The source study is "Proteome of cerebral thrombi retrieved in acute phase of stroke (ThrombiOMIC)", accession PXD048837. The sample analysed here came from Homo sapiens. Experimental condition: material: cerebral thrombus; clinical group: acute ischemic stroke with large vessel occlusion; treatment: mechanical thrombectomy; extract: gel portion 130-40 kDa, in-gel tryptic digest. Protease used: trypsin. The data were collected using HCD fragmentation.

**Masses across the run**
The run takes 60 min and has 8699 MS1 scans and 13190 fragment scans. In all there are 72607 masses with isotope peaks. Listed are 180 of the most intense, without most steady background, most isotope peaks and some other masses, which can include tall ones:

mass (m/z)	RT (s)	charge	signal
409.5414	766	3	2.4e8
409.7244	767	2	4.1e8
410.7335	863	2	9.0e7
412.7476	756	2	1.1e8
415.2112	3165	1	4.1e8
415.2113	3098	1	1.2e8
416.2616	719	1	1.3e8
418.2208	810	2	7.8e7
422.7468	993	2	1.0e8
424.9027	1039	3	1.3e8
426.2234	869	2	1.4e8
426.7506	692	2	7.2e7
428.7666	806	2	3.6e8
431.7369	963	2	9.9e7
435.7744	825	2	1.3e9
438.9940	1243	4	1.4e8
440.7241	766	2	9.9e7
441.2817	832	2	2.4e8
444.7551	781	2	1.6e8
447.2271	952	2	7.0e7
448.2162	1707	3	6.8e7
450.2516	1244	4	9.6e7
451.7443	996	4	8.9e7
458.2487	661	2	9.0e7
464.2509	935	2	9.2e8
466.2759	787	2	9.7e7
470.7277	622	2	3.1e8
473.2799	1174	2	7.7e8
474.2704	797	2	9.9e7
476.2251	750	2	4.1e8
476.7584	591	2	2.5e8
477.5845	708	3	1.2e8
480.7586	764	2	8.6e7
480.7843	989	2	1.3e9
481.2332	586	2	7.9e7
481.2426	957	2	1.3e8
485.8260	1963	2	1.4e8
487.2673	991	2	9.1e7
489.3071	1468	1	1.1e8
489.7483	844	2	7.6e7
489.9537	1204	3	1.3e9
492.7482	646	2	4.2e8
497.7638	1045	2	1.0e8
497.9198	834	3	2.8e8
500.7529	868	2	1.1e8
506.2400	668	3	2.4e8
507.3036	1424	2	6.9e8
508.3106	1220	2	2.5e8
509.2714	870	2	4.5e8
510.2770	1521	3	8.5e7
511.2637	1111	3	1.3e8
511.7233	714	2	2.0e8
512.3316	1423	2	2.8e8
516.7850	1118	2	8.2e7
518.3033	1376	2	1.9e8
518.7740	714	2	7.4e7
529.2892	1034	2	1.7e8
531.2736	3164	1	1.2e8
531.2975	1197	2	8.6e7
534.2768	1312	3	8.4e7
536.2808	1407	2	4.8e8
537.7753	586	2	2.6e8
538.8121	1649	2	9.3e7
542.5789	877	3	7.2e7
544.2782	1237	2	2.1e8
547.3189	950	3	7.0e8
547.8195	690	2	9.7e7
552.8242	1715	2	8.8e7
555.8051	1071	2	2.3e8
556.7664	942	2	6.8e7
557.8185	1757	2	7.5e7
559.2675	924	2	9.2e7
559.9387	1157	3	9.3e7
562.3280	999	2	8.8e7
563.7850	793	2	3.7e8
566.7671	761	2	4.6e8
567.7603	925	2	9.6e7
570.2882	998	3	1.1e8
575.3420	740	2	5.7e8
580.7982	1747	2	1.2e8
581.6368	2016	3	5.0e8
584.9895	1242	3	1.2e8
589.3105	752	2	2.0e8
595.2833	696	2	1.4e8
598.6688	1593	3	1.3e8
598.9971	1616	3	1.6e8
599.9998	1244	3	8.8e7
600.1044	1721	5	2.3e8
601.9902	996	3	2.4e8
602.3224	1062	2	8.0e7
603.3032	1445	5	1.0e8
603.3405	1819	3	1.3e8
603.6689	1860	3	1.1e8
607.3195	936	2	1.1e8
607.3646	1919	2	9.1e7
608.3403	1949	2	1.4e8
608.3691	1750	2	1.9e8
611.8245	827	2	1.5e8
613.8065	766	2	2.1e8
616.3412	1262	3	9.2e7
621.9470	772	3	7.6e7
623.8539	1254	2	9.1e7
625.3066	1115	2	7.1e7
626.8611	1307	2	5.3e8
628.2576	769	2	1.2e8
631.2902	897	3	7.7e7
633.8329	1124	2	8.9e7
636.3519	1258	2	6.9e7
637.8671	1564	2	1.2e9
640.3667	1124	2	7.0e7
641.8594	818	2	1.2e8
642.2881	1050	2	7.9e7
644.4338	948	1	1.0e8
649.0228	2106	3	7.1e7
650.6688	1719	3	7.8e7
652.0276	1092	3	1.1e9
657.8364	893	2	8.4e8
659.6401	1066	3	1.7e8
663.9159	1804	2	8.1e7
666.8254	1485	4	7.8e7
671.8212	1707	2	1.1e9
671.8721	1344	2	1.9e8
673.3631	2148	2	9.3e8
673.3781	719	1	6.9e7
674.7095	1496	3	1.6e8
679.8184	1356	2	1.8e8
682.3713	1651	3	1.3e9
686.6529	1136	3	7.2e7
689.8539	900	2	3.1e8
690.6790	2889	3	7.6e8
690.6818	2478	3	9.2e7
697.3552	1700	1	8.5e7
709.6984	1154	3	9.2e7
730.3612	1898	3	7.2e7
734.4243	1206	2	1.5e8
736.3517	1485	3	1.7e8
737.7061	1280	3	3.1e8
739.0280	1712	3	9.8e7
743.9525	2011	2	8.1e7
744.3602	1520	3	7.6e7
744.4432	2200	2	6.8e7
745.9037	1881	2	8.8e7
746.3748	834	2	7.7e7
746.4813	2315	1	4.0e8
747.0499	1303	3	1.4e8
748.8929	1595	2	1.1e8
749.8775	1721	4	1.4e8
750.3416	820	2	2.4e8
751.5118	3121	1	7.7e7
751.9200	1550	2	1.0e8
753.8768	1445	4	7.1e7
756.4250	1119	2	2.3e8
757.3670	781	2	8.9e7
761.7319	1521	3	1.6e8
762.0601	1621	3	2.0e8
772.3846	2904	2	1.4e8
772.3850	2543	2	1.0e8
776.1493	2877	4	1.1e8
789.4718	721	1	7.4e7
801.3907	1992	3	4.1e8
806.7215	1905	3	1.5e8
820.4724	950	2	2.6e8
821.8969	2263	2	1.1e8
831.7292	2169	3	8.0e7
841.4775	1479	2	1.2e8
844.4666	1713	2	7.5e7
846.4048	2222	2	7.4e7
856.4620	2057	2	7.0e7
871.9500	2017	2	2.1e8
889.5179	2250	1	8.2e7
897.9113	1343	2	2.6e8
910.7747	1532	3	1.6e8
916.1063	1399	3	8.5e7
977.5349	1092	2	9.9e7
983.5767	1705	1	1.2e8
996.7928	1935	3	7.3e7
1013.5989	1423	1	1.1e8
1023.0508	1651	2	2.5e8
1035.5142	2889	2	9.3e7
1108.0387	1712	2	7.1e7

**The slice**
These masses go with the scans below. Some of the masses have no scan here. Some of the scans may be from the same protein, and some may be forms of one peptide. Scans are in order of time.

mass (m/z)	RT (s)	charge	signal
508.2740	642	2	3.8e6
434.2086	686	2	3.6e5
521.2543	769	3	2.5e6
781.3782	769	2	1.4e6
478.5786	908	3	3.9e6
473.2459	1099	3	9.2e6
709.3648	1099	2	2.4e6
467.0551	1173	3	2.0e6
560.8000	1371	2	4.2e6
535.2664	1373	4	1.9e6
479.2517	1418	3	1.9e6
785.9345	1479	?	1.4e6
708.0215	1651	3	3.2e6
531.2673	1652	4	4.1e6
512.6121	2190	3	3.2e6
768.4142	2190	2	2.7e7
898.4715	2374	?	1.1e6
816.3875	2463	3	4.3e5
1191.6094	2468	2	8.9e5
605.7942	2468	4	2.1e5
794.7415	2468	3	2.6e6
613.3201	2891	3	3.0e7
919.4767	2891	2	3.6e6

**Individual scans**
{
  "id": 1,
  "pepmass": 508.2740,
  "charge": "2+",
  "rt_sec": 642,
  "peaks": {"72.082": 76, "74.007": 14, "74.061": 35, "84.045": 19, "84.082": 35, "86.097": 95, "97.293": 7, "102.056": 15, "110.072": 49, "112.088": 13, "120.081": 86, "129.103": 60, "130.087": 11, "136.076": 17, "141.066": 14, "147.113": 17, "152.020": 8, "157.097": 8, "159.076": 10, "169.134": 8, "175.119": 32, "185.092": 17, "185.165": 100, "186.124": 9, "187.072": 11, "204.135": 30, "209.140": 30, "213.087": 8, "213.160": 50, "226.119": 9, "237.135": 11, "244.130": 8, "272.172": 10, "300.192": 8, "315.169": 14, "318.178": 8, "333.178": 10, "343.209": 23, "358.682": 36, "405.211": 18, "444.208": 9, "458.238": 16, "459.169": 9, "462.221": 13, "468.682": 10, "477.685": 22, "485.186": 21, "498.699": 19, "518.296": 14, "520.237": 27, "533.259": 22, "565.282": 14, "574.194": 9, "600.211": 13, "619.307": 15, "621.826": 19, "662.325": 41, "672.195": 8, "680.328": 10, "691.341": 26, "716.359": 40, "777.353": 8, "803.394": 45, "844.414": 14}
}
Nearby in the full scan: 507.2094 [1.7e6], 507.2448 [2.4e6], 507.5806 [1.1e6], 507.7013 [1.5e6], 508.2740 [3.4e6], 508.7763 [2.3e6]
Shortlist:
#1 VLSPVDSGNK (99%)
Peak identities: immonium V = 72.082, immonium K-17 = 84.082, immonium L/I = 86.097, y1-18 = 129.103, y1-17 = 130.087, y1 = 147.113, a2 = 185.165, b2 = 213.160, y2-17 = 244.130, b3 = 300.192, y3 = 318.178, y7(2+) = 358.682, y4 = 405.211, y5 = 520.237, y6 = 619.307, y7 = 716.359, y8 = 803.394

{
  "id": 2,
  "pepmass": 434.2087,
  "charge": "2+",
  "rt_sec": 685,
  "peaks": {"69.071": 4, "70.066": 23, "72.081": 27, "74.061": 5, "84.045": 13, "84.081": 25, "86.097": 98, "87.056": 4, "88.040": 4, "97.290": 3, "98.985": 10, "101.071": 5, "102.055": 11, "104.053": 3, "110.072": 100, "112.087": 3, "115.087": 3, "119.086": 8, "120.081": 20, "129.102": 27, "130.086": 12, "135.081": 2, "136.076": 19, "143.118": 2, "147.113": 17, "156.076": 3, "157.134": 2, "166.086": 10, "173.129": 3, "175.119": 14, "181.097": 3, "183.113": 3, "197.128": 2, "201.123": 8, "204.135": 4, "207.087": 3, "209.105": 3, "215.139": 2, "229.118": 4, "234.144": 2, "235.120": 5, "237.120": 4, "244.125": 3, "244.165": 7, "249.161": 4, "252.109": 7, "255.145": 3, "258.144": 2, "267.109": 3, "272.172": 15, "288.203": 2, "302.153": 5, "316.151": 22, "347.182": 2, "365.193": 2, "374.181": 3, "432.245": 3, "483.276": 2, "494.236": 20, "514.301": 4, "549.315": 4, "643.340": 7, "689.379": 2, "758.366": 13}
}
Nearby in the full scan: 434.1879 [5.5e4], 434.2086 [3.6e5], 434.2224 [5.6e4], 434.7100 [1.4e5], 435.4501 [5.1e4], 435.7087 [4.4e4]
Shortlist:
#1 HNLEHAF (30%)
#2 other (70%)
Peak identities: immonium E-18 = 84.045, immonium L/I = 86.097, immonium N = 87.056, immonium E = 102.055, immonium H = 110.072, immonium F = 120.081, y1 = 166.086, internal HA = 209.105, y2 = 237.120, b2 = 252.109, internal EH = 267.109, b5(2+) = 316.151, b3-18 = 347.182, b3 = 365.193, y3 = 374.181, b4 = 494.236

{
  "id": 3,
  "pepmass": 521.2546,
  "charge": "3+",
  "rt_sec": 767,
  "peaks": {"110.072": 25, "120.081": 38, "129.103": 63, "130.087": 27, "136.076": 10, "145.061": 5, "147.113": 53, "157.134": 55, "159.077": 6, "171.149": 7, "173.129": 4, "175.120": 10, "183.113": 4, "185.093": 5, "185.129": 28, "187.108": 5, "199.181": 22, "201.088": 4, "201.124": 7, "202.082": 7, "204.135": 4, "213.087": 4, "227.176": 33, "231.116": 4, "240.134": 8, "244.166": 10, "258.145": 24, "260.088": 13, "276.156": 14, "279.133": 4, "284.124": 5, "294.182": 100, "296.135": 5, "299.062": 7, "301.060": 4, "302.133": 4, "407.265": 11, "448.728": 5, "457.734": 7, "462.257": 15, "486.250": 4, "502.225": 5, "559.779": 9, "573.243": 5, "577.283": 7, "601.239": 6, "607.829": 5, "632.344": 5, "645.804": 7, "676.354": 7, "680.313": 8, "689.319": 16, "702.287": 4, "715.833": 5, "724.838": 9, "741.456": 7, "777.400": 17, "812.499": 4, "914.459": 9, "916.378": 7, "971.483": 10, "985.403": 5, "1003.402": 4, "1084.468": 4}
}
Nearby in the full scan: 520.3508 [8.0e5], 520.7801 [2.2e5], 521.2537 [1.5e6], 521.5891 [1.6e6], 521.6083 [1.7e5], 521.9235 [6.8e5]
Shortlist:
#1 LASGDFGHTVDSVEK (99%)
Peak identities: immonium H = 110.072, immonium F = 120.081, y1-18 = 129.103, y1-17 = 130.087, internal SG = 145.061, y1 = 147.113, a2 = 157.134, internal AS = 159.077, internal TV-28 = 173.129, internal TV-18 = 183.113, b2 = 185.129, internal SV = 187.108, internal TV = 201.124, a3 = 244.166, y2-18 = 258.145, internal SGD = 260.088, y2 = 276.156, internal VDS-18 = 284.124, internal GHT = 296.135, internal VDS = 302.133, y8-18(2+) = 448.728, y8(2+) = 457.734, y4 = 462.257, y9(2+) = 486.250, y10(2+) = 559.779, y5 = 577.283, y12(2+) = 645.804, y6 = 676.354, y13-18(2+) = 680.313, y13(2+) = 689.319, y14-18(2+) = 715.833, y14(2+) = 724.838, y7 = 777.400, y8 = 914.459, y9 = 971.483

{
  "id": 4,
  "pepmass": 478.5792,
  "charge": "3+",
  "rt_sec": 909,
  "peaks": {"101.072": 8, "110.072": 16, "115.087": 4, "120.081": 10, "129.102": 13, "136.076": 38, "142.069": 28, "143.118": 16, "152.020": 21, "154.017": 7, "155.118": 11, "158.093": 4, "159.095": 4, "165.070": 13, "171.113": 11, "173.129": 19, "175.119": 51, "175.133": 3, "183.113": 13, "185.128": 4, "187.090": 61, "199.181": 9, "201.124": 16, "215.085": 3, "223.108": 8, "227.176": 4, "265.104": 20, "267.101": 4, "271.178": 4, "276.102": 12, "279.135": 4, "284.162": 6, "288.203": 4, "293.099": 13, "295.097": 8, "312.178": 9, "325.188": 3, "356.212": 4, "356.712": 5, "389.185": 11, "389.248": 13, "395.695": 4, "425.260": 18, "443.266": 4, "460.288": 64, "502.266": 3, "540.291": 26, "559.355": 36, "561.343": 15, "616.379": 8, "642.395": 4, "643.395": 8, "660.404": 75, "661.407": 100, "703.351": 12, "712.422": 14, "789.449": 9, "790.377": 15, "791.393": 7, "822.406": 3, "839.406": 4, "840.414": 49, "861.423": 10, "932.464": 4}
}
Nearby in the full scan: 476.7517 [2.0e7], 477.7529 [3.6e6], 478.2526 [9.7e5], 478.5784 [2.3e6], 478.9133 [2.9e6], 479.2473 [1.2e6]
Shortlist:
#1 M[+15.9949]QLLAASYDLHR (99%)
Peak identities: immonium Q = 101.072, immonium H = 110.072, immonium Y = 136.076, y1-17 = 158.093, y1 = 175.119, b2 = 276.102, y2 = 312.178, b3-64 = 325.188, b3 = 389.185, y6(2+) = 395.695, y3 = 425.260, b4 = 502.266, y4 = 540.291, y5 = 703.351, y6 = 790.377, y7 = 861.423, y8 = 932.464

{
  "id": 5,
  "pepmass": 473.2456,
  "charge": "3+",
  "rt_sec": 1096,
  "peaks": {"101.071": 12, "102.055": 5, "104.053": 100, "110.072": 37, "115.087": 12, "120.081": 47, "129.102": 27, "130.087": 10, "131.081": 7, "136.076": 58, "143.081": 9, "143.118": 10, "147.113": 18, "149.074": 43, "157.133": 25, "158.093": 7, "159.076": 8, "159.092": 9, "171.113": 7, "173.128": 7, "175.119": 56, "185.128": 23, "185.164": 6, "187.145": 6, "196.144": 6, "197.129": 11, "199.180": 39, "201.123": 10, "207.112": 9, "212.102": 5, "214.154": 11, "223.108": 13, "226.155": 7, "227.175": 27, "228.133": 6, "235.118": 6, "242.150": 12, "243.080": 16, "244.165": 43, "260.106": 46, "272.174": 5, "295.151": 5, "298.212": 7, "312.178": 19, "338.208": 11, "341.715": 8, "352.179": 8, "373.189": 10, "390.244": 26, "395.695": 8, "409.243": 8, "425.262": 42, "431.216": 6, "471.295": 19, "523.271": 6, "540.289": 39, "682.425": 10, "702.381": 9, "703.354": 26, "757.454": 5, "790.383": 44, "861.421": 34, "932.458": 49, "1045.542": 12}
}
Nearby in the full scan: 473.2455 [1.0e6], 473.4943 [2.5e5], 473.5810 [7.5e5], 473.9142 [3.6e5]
Against scan 4, the neutral mass is about 16.00 Da lighter. Shared peaks include that scan's y2, y3, y4, y5, y6, y6(2+), y7 and y8. Moved by the same mass: scan 4's b2 to 260.106, b3 to 373.189.
Shortlist:
#1 MQLLAASYDLHR (99%)
Peak identities: immonium Q = 101.071, immonium M = 104.053, immonium H = 110.072, internal AA-28 = 115.087, internal AS-28 = 131.081, immonium Y = 136.076, internal AA = 143.081, internal LA-28 = 157.133, y1-17 = 158.093, internal AS = 159.076, y1 = 175.119, internal LA = 185.128, internal LL-28 = 199.180, internal QL-28 = 214.154, internal LL = 227.175, internal QL = 242.150, b2-17 = 243.080, b2 = 260.106, y2-17 = 295.151, internal LLA = 298.212, y2 = 312.178, y5(2+) = 352.179, b3 = 373.189, y6(2+) = 395.695, y3 = 425.262, y7(2+) = 431.216, y9(2+) = 523.271, y4 = 540.289, y5 = 703.354, y6 = 790.383, y7 = 861.421, y8 = 932.458, y9 = 1045.542

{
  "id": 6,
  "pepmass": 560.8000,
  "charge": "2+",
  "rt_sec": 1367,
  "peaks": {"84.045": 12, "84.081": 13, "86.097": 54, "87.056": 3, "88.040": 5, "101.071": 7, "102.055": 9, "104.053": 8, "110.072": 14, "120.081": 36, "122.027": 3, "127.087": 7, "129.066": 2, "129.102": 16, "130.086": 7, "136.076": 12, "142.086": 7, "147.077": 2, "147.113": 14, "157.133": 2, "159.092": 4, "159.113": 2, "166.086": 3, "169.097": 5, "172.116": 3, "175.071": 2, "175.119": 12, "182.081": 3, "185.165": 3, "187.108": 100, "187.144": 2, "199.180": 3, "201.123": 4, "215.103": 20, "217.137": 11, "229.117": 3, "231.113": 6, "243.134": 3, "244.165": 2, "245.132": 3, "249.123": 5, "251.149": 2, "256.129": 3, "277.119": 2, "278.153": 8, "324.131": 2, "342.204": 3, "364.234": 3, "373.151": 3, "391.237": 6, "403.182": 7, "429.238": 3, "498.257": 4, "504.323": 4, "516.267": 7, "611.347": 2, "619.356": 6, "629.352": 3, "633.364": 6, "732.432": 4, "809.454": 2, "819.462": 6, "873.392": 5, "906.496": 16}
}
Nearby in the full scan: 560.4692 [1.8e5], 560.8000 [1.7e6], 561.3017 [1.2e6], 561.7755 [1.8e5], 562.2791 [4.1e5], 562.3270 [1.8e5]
Shortlist:
#1 DVSSVELLMK (99%)
Peak identities: immonium E-18 = 84.045, immonium K-17 = 84.081, immonium L/I = 86.097, a1 = 88.040, immonium E = 102.055, immonium M = 104.053, y1-18 = 129.102, y1-17 = 130.086, internal SS-28 = 147.077, y1 = 147.113, internal SS = 175.071, a2 = 187.108, internal VE-28 = 201.123, b2 = 215.103, internal LM-28 = 217.137, internal VE = 229.117, internal EL = 243.134, internal LM = 245.132, y2 = 278.153, internal VEL = 342.204, y3 = 391.237, internal SSVE = 403.182, y4 = 504.323, y5 = 633.364, y6 = 732.432, y7 = 819.462, y8 = 906.496

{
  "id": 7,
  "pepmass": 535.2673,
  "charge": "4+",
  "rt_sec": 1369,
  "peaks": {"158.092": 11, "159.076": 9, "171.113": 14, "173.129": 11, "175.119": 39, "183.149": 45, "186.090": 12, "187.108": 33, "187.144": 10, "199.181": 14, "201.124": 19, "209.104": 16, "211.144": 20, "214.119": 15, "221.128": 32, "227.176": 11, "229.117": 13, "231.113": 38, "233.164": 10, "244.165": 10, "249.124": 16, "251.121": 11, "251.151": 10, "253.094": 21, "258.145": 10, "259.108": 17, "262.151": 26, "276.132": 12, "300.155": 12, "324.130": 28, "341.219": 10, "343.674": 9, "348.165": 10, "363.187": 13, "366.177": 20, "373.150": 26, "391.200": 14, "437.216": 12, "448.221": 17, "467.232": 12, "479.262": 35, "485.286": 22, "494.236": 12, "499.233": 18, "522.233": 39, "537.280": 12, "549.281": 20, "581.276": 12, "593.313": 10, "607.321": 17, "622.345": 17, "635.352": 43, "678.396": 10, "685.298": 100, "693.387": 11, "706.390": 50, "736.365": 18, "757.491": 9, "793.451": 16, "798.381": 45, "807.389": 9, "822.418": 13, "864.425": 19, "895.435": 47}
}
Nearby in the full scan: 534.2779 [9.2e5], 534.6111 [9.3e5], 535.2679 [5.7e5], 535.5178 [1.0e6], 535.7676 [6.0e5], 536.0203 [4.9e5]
Shortlist:
#1 GLDAHLEQIFQEAHGM[+15.9949]VAR (99%)
Peak identities: y1-17 = 158.092, b2 = 171.113, y1 = 175.119, a3 = 258.145, y6(2+) = 343.674, y5-64 = 485.286, b5 = 494.236, y9-17(2+) = 499.233, y5 = 549.281, y10(2+) = 581.276, b6 = 607.321, y6-64 = 622.345, b7 = 736.365, y8-64 = 822.418, b8 = 864.425
Further peaks fit a co-eluting peptide: HDLLVGAPLYMESR (3+), giving b2 = 253.094, y2 = 262.151, b3 = 366.177, b4 = 479.262, y4 = 522.233, b6 = 635.352, y5 = 685.298, b7 = 706.390, y6 = 798.381, y7 = 895.435

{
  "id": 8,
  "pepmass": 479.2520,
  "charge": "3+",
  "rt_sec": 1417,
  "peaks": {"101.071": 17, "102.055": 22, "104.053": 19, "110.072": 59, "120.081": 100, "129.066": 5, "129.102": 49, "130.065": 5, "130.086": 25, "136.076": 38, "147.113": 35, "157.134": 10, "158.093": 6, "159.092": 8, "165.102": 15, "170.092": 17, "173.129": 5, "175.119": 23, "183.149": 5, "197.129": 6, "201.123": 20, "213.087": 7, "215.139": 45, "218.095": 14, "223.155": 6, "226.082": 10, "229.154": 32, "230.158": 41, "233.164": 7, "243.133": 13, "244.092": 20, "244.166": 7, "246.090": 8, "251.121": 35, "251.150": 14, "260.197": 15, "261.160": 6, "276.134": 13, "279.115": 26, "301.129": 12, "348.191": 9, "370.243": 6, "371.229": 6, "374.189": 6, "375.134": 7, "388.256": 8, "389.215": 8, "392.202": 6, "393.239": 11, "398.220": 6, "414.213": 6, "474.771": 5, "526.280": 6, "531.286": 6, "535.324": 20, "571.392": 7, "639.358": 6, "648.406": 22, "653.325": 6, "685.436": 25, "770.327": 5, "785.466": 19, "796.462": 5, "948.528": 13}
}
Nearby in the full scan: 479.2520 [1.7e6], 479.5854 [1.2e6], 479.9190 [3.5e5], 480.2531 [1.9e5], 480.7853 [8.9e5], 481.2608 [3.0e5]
Shortlist:
#1 LENMYHLFQLK (99%)
Peak identities: immonium Q = 101.071, immonium E = 102.055, immonium M = 104.053, immonium H = 110.072, immonium F = 120.081, y1-18 = 129.102, y1-17 = 130.086, immonium Y = 136.076, y1 = 147.113, a2 = 215.139, internal NM-28 = 218.095, internal HL-28 = 223.155, internal EN-18 = 226.082, internal LF-28 = 233.164, b2 = 243.133, internal EN = 244.092, internal NM = 246.090, internal HL = 251.150, y2 = 260.197, internal LF = 261.160, internal FQ = 276.134, internal YH = 301.129, y3-18 = 370.243, y3-17 = 371.229, internal ENM = 375.134, y3 = 388.256, internal LFQ = 389.215, y6(2+) = 393.239, internal HLF = 398.220, internal YHL = 414.213, y7(2+) = 474.771, internal HLFQ = 526.280, y4 = 535.324, y5 = 648.406, y10-17(2+) = 653.325, b6-18 = 770.327, y6 = 785.466, y7 = 948.528

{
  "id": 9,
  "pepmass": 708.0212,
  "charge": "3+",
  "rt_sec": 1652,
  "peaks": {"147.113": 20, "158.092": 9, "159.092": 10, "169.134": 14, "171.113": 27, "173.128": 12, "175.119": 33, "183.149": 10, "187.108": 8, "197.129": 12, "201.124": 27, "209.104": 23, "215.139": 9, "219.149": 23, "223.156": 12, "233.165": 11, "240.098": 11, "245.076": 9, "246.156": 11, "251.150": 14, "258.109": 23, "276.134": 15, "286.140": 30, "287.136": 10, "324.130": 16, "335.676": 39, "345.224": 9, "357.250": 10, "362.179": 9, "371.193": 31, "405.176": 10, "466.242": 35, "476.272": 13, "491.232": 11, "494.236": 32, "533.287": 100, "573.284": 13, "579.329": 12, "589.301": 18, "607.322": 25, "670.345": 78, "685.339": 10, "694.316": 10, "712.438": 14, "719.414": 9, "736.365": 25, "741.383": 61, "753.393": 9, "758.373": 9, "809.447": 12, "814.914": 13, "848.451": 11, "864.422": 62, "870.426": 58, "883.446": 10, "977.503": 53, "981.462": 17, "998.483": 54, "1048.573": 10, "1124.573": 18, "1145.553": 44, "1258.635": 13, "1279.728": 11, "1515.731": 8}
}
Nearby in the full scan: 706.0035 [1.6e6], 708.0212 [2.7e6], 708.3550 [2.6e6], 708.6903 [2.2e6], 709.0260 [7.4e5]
Against scan 7, this peptide measures about 16.00 Da lighter. Recurring here: that scan's b2, b5, b6, b7, b8 and y1. Shifted by that mass, divided by the ion's charge: scan 7's y5 to 533.287, y6(2+) to 335.676, y10(2+) to 573.284.
Shortlist:
#1 GLDAHLEQIFQEAHGMVAR (99%)
Peak identities: y1-17 = 158.092, b2 = 171.113, y1 = 175.119, internal AH = 209.104, internal HL-28 = 223.156, internal EQ-18 = 240.098, y2 = 246.156, internal HL = 251.150, internal EQ = 258.109, internal FQ = 276.134, b3 = 286.140, internal DAH = 324.130, y6(2+) = 335.676, y3 = 345.224, y7(2+) = 371.193, internal FQE = 405.176, a5 = 466.242, y9-17(2+) = 491.232, b5 = 494.236, y5 = 533.287, y10(2+) = 573.284, a6 = 579.329, b6 = 607.322, y6 = 670.345, y12-17(2+) = 685.339, b7 = 736.365, y7 = 741.383, y13(2+) = 758.373, y14(2+) = 814.914, b8 = 864.422, y8 = 870.426, y15(2+) = 883.446, b9 = 977.503, y9-17 = 981.462, y9 = 998.483, b10 = 1124.573, y10 = 1145.553, y11 = 1258.635, y13 = 1515.731

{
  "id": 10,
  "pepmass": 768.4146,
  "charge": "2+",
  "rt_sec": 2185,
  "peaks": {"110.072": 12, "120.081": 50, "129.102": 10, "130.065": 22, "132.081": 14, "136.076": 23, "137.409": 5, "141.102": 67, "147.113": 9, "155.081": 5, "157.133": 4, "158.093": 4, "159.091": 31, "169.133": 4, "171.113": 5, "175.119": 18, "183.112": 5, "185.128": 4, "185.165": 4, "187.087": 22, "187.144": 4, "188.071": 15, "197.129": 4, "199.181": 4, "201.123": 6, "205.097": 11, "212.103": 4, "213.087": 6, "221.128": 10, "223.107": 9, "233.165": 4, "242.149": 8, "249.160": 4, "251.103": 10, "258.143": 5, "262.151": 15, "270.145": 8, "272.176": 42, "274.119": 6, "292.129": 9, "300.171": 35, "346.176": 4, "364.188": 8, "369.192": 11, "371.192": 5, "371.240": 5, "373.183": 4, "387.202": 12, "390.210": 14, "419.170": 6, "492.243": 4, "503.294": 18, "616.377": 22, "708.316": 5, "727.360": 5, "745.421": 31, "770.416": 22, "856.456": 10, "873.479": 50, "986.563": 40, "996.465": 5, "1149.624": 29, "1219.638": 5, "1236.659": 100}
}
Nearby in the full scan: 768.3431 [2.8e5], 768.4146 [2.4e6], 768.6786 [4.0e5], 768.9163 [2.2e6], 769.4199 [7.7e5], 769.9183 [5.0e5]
Shortlist:
#1 LWSYLQELLQSR (99%)
Peak identities: immonium Y = 136.076, y1-17 = 158.093, immonium W = 159.091, y1 = 175.119, internal SY-28 = 223.107, internal LQ = 242.149, internal SY = 251.103, y2 = 262.151, a2 = 272.176, internal WS = 274.119, b2 = 300.171, internal SYL-18 = 346.176, internal SYL = 364.188, b3-18 = 369.192, internal LQE = 371.192, y3-17 = 373.183, b3 = 387.202, y3 = 390.210, internal SYLQ = 492.243, y4 = 503.294, y5 = 616.377, y6 = 745.421, y7-17 = 856.456, y7 = 873.479, y8 = 986.563, y9 = 1149.624, y10-17 = 1219.638, y10 = 1236.659

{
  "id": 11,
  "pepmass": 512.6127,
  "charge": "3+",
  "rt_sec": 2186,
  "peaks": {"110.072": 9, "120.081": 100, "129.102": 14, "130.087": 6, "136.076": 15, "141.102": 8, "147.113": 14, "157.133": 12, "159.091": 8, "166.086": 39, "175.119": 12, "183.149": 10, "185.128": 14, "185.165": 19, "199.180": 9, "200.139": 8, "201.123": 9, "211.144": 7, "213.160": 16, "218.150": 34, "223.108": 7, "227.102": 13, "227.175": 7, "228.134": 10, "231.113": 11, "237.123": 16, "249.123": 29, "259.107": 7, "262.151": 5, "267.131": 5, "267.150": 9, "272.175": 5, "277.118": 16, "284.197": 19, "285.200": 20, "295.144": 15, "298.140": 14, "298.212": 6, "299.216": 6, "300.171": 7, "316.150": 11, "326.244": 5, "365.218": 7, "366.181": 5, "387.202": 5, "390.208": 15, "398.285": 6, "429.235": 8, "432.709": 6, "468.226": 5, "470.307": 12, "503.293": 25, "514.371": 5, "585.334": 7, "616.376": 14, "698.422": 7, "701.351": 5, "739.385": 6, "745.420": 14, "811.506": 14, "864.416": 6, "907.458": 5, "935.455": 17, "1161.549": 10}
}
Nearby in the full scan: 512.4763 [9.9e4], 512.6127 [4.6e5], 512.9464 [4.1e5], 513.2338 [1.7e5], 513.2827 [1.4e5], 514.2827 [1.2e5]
The same neutral mass as scan 10, at another charge and at about the same time. Shared peaks include scan 10's b2, b3, y1, y2, y3, y4, y5 and y6.
Shortlist:
#1 LWSYLQELLQSR (99%)
Peak identities: immonium Y = 136.076, immonium W = 159.091, y1 = 175.119, y2 = 262.151, a2 = 272.175, b2 = 300.171, b3 = 387.202, y3 = 390.208, y4 = 503.293, y5 = 616.376, y6 = 745.420

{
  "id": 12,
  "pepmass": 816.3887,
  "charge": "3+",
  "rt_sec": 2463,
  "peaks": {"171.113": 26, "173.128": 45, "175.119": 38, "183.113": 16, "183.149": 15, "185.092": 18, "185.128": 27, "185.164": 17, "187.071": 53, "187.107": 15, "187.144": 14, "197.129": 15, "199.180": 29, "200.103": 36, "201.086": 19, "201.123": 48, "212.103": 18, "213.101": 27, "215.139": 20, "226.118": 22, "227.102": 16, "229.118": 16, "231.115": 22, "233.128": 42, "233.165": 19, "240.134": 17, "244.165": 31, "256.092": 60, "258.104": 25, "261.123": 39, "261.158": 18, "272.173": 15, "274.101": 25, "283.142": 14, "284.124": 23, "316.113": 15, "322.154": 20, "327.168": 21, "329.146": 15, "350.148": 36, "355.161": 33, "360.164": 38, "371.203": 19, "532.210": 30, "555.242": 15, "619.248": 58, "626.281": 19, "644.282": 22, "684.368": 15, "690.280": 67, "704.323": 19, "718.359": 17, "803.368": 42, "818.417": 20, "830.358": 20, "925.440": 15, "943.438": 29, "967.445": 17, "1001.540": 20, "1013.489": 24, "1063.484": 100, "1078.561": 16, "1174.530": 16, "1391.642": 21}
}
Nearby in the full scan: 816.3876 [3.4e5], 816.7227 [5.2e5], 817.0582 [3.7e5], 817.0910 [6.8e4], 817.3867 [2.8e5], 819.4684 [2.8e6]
Shortlist:
#1 DASVAEAWLIAQEPYLASGDFGH (99%)
Peak identities: internal VA = 171.113, internal IA = 185.128, b2 = 187.071, internal SV = 187.107, internal AQ = 200.103, internal AE = 201.086, y2 = 213.101, internal EP = 227.102, internal PY-28 = 233.128, b3-18 = 256.092, internal PY = 261.123, b3 = 274.101, internal AQE = 329.146, b4-18 = 355.161, y3 = 360.164, internal AWL = 371.203, y5 = 532.210, b6-18 = 555.242, y6 = 619.248, b7-18 = 626.281, b7 = 644.282, y7 = 690.280, y8 = 803.368, b8 = 830.358, b9-18 = 925.440, b9 = 943.438, y10 = 1063.484, y11-18 = 1174.530, y13 = 1391.642

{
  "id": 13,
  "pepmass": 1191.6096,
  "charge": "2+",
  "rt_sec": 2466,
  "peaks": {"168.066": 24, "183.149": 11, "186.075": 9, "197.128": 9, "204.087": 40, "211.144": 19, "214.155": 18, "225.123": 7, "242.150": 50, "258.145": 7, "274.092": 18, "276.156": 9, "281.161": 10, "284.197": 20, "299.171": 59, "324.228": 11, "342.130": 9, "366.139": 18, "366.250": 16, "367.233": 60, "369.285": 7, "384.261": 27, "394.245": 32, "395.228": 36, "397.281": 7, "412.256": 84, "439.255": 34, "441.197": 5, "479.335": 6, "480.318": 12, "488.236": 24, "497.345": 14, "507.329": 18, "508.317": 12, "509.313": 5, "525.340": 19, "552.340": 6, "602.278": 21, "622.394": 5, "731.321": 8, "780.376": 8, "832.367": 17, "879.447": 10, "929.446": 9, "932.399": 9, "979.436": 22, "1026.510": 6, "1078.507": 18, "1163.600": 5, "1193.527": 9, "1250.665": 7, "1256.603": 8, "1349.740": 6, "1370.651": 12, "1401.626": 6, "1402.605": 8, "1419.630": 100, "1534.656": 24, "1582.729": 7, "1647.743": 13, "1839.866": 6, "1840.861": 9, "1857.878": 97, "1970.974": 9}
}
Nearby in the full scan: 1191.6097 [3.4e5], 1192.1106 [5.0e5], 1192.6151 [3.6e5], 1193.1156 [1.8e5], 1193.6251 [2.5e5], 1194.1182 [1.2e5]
Shortlist:
#1 QLGIIPLLDPEDVFTENPDEK (99%)
Peak identities: internal IP-28 = 183.149, internal IP = 211.144, a2 = 214.155, b2-17 = 225.123, b2 = 242.150, y2-18 = 258.145, y2 = 276.156, b3-18 = 281.161, internal LGI = 284.197, b3 = 299.171, internal IIP = 324.228, internal DPE = 342.130, a4 = 384.261, b4-18 = 394.245, b4-17 = 395.228, internal LGII = 397.281, b4 = 412.256, internal PLLD = 439.255, internal PEDV = 441.197, y4 = 488.236, a5 = 497.345, b5-18 = 507.329, b5-17 = 508.317, b5 = 525.340, y5 = 602.278, b6 = 622.394, y6 = 731.321, y7 = 832.367, y16(2+) = 929.446, y8 = 979.436, y9 = 1078.507, y10 = 1193.527, y12-18 = 1401.626, y12-17 = 1402.605, y12 = 1419.630, y13 = 1534.656, y14 = 1647.743, y16-18 = 1839.866, y16-17 = 1840.861, y16 = 1857.878, y17 = 1970.974

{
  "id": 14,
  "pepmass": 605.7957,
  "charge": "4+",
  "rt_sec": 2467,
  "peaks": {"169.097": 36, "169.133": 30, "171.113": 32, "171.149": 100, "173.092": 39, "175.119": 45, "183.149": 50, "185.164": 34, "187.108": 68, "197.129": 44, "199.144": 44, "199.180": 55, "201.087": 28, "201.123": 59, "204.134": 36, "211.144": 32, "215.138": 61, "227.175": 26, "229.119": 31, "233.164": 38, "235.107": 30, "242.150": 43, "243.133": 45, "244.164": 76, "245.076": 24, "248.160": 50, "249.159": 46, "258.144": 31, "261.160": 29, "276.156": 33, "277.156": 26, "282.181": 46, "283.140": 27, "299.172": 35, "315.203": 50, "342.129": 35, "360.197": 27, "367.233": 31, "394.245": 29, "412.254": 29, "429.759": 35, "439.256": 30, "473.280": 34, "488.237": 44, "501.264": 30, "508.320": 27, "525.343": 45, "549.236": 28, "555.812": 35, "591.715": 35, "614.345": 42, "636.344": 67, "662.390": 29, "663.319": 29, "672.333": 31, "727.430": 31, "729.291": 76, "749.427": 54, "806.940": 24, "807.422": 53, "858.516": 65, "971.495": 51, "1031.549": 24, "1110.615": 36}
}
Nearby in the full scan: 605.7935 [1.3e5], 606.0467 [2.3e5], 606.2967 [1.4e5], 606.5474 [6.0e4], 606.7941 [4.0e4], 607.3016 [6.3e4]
Shortlist:
#1 QLGIIPLLDPEDVFTENPDEK, carrying a potassium ion in place of a proton (+37.956 Da) at an undetermined site (40%)
#2 other (60%)
Peak identities: b2 = 242.150, y2-18 = 258.144, y2 = 276.156, b3 = 299.172, b4-18 = 394.245, b4 = 412.254, y4 = 488.237, b5-17 = 508.320, b5 = 525.343, y12(2+) = 729.291

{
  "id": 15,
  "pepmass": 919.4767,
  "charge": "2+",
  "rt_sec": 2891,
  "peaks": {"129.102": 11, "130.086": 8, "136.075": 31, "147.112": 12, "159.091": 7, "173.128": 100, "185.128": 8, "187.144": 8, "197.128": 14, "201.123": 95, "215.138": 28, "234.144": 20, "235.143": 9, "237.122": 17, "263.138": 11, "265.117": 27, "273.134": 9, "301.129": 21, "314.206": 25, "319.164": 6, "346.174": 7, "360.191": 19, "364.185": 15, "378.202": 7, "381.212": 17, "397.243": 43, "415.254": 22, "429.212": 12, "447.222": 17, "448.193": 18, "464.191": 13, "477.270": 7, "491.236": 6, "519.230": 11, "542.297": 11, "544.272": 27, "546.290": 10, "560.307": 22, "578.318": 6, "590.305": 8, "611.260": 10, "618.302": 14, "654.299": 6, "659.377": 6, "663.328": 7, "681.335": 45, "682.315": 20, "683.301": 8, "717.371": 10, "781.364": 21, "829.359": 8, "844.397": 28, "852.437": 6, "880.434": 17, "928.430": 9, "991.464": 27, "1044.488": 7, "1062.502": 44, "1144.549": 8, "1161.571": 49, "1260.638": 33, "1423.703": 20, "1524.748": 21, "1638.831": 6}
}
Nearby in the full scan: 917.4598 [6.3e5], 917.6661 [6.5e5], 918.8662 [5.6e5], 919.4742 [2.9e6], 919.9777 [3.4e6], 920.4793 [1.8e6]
Shortlist:
#1 SIITYVVAFYHYFSK (99%)
Peak identities: y1-18 = 129.102, y1-17 = 130.086, immonium Y = 136.075, y1 = 147.112, a2 = 173.128, internal IT-28 = 187.144, internal IT-18 = 197.128, b2 = 201.123, internal IT = 215.138, y2 = 234.144, internal YV-28 = 235.143, internal TY-28 = 237.122, internal YV = 263.138, internal TY = 265.117, internal YH-28 = 273.134, internal YH = 301.129, b3 = 314.206, internal ITY-18 = 360.191, y3-17 = 364.185, internal ITY = 378.202, y3 = 381.212, b4-18 = 397.243, b4 = 415.254, internal YHY = 464.191, internal ITYV = 477.270, internal AFYH = 519.230, y4 = 544.272, b5-18 = 560.307, b5 = 578.318, internal FYHY = 611.260, b6-18 = 659.377, y5-18 = 663.328, y5 = 681.335, y6 = 844.397, y7 = 991.464, y8-18 = 1044.488, y8 = 1062.502, y9-17 = 1144.549, y9 = 1161.571, y10 = 1260.638, y11 = 1423.703, y12 = 1524.748

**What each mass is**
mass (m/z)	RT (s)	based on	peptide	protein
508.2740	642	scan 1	VLSPVDSGNK	SPTB
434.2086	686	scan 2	HNLEHAF (only a guess)	SPTB, if the peptide is right
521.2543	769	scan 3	LASGDFGHTVDSVEK	SPTB
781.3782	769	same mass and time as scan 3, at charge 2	LASGDFGHTVDSVEK	SPTB
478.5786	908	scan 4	M[+15.9949]QLLAASYDLHR	SPTB
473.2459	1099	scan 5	MQLLAASYDLHR	SPTB
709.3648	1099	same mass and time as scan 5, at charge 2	MQLLAASYDLHR	SPTB
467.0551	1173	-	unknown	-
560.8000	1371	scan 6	DVSSVELLMK	SPTB
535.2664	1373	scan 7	GLDAHLEQIFQEAHGM[+15.9949]VAR	SPTB
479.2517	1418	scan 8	LENMYHLFQLK	SPTB
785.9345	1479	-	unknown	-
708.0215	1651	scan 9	GLDAHLEQIFQEAHGMVAR	SPTB
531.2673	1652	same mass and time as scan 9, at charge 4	GLDAHLEQIFQEAHGMVAR	SPTB
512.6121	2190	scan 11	LWSYLQELLQSR	SPTB
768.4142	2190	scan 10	LWSYLQELLQSR	SPTB
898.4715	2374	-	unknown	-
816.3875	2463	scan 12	DASVAEAWLIAQEPYLASGDFGH	SPTB
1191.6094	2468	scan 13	QLGIIPLLDPEDVFTENPDEK	SPTB
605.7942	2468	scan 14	QLGIIPLLDPEDVFTENPDEK, carrying a potassium ion in place of a proton (+37.956 Da) at an undetermined site (only a guess)	SPTB, if the peptide is right
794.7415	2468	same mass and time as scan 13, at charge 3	QLGIIPLLDPEDVFTENPDEK	SPTB
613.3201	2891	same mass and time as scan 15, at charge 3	SIITYVVAFYHYFSK	SPTB
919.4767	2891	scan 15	SIITYVVAFYHYFSK	SPTB

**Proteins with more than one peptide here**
- Scans 1, 3, 4, 5, 6, 7, 8, 9, 10, 11, 12, 13 and 15: 10 peptides of Spectrin beta chain, erythrocytic (SPTB, P11277). These scans cover residues 244-279, 509-520, 688-706, 1224-1233, 1686-1696, 1790-1801, 1934-1943 and 2017-2046 of its 2137 residues. Scans 2 and 14 may belong here too.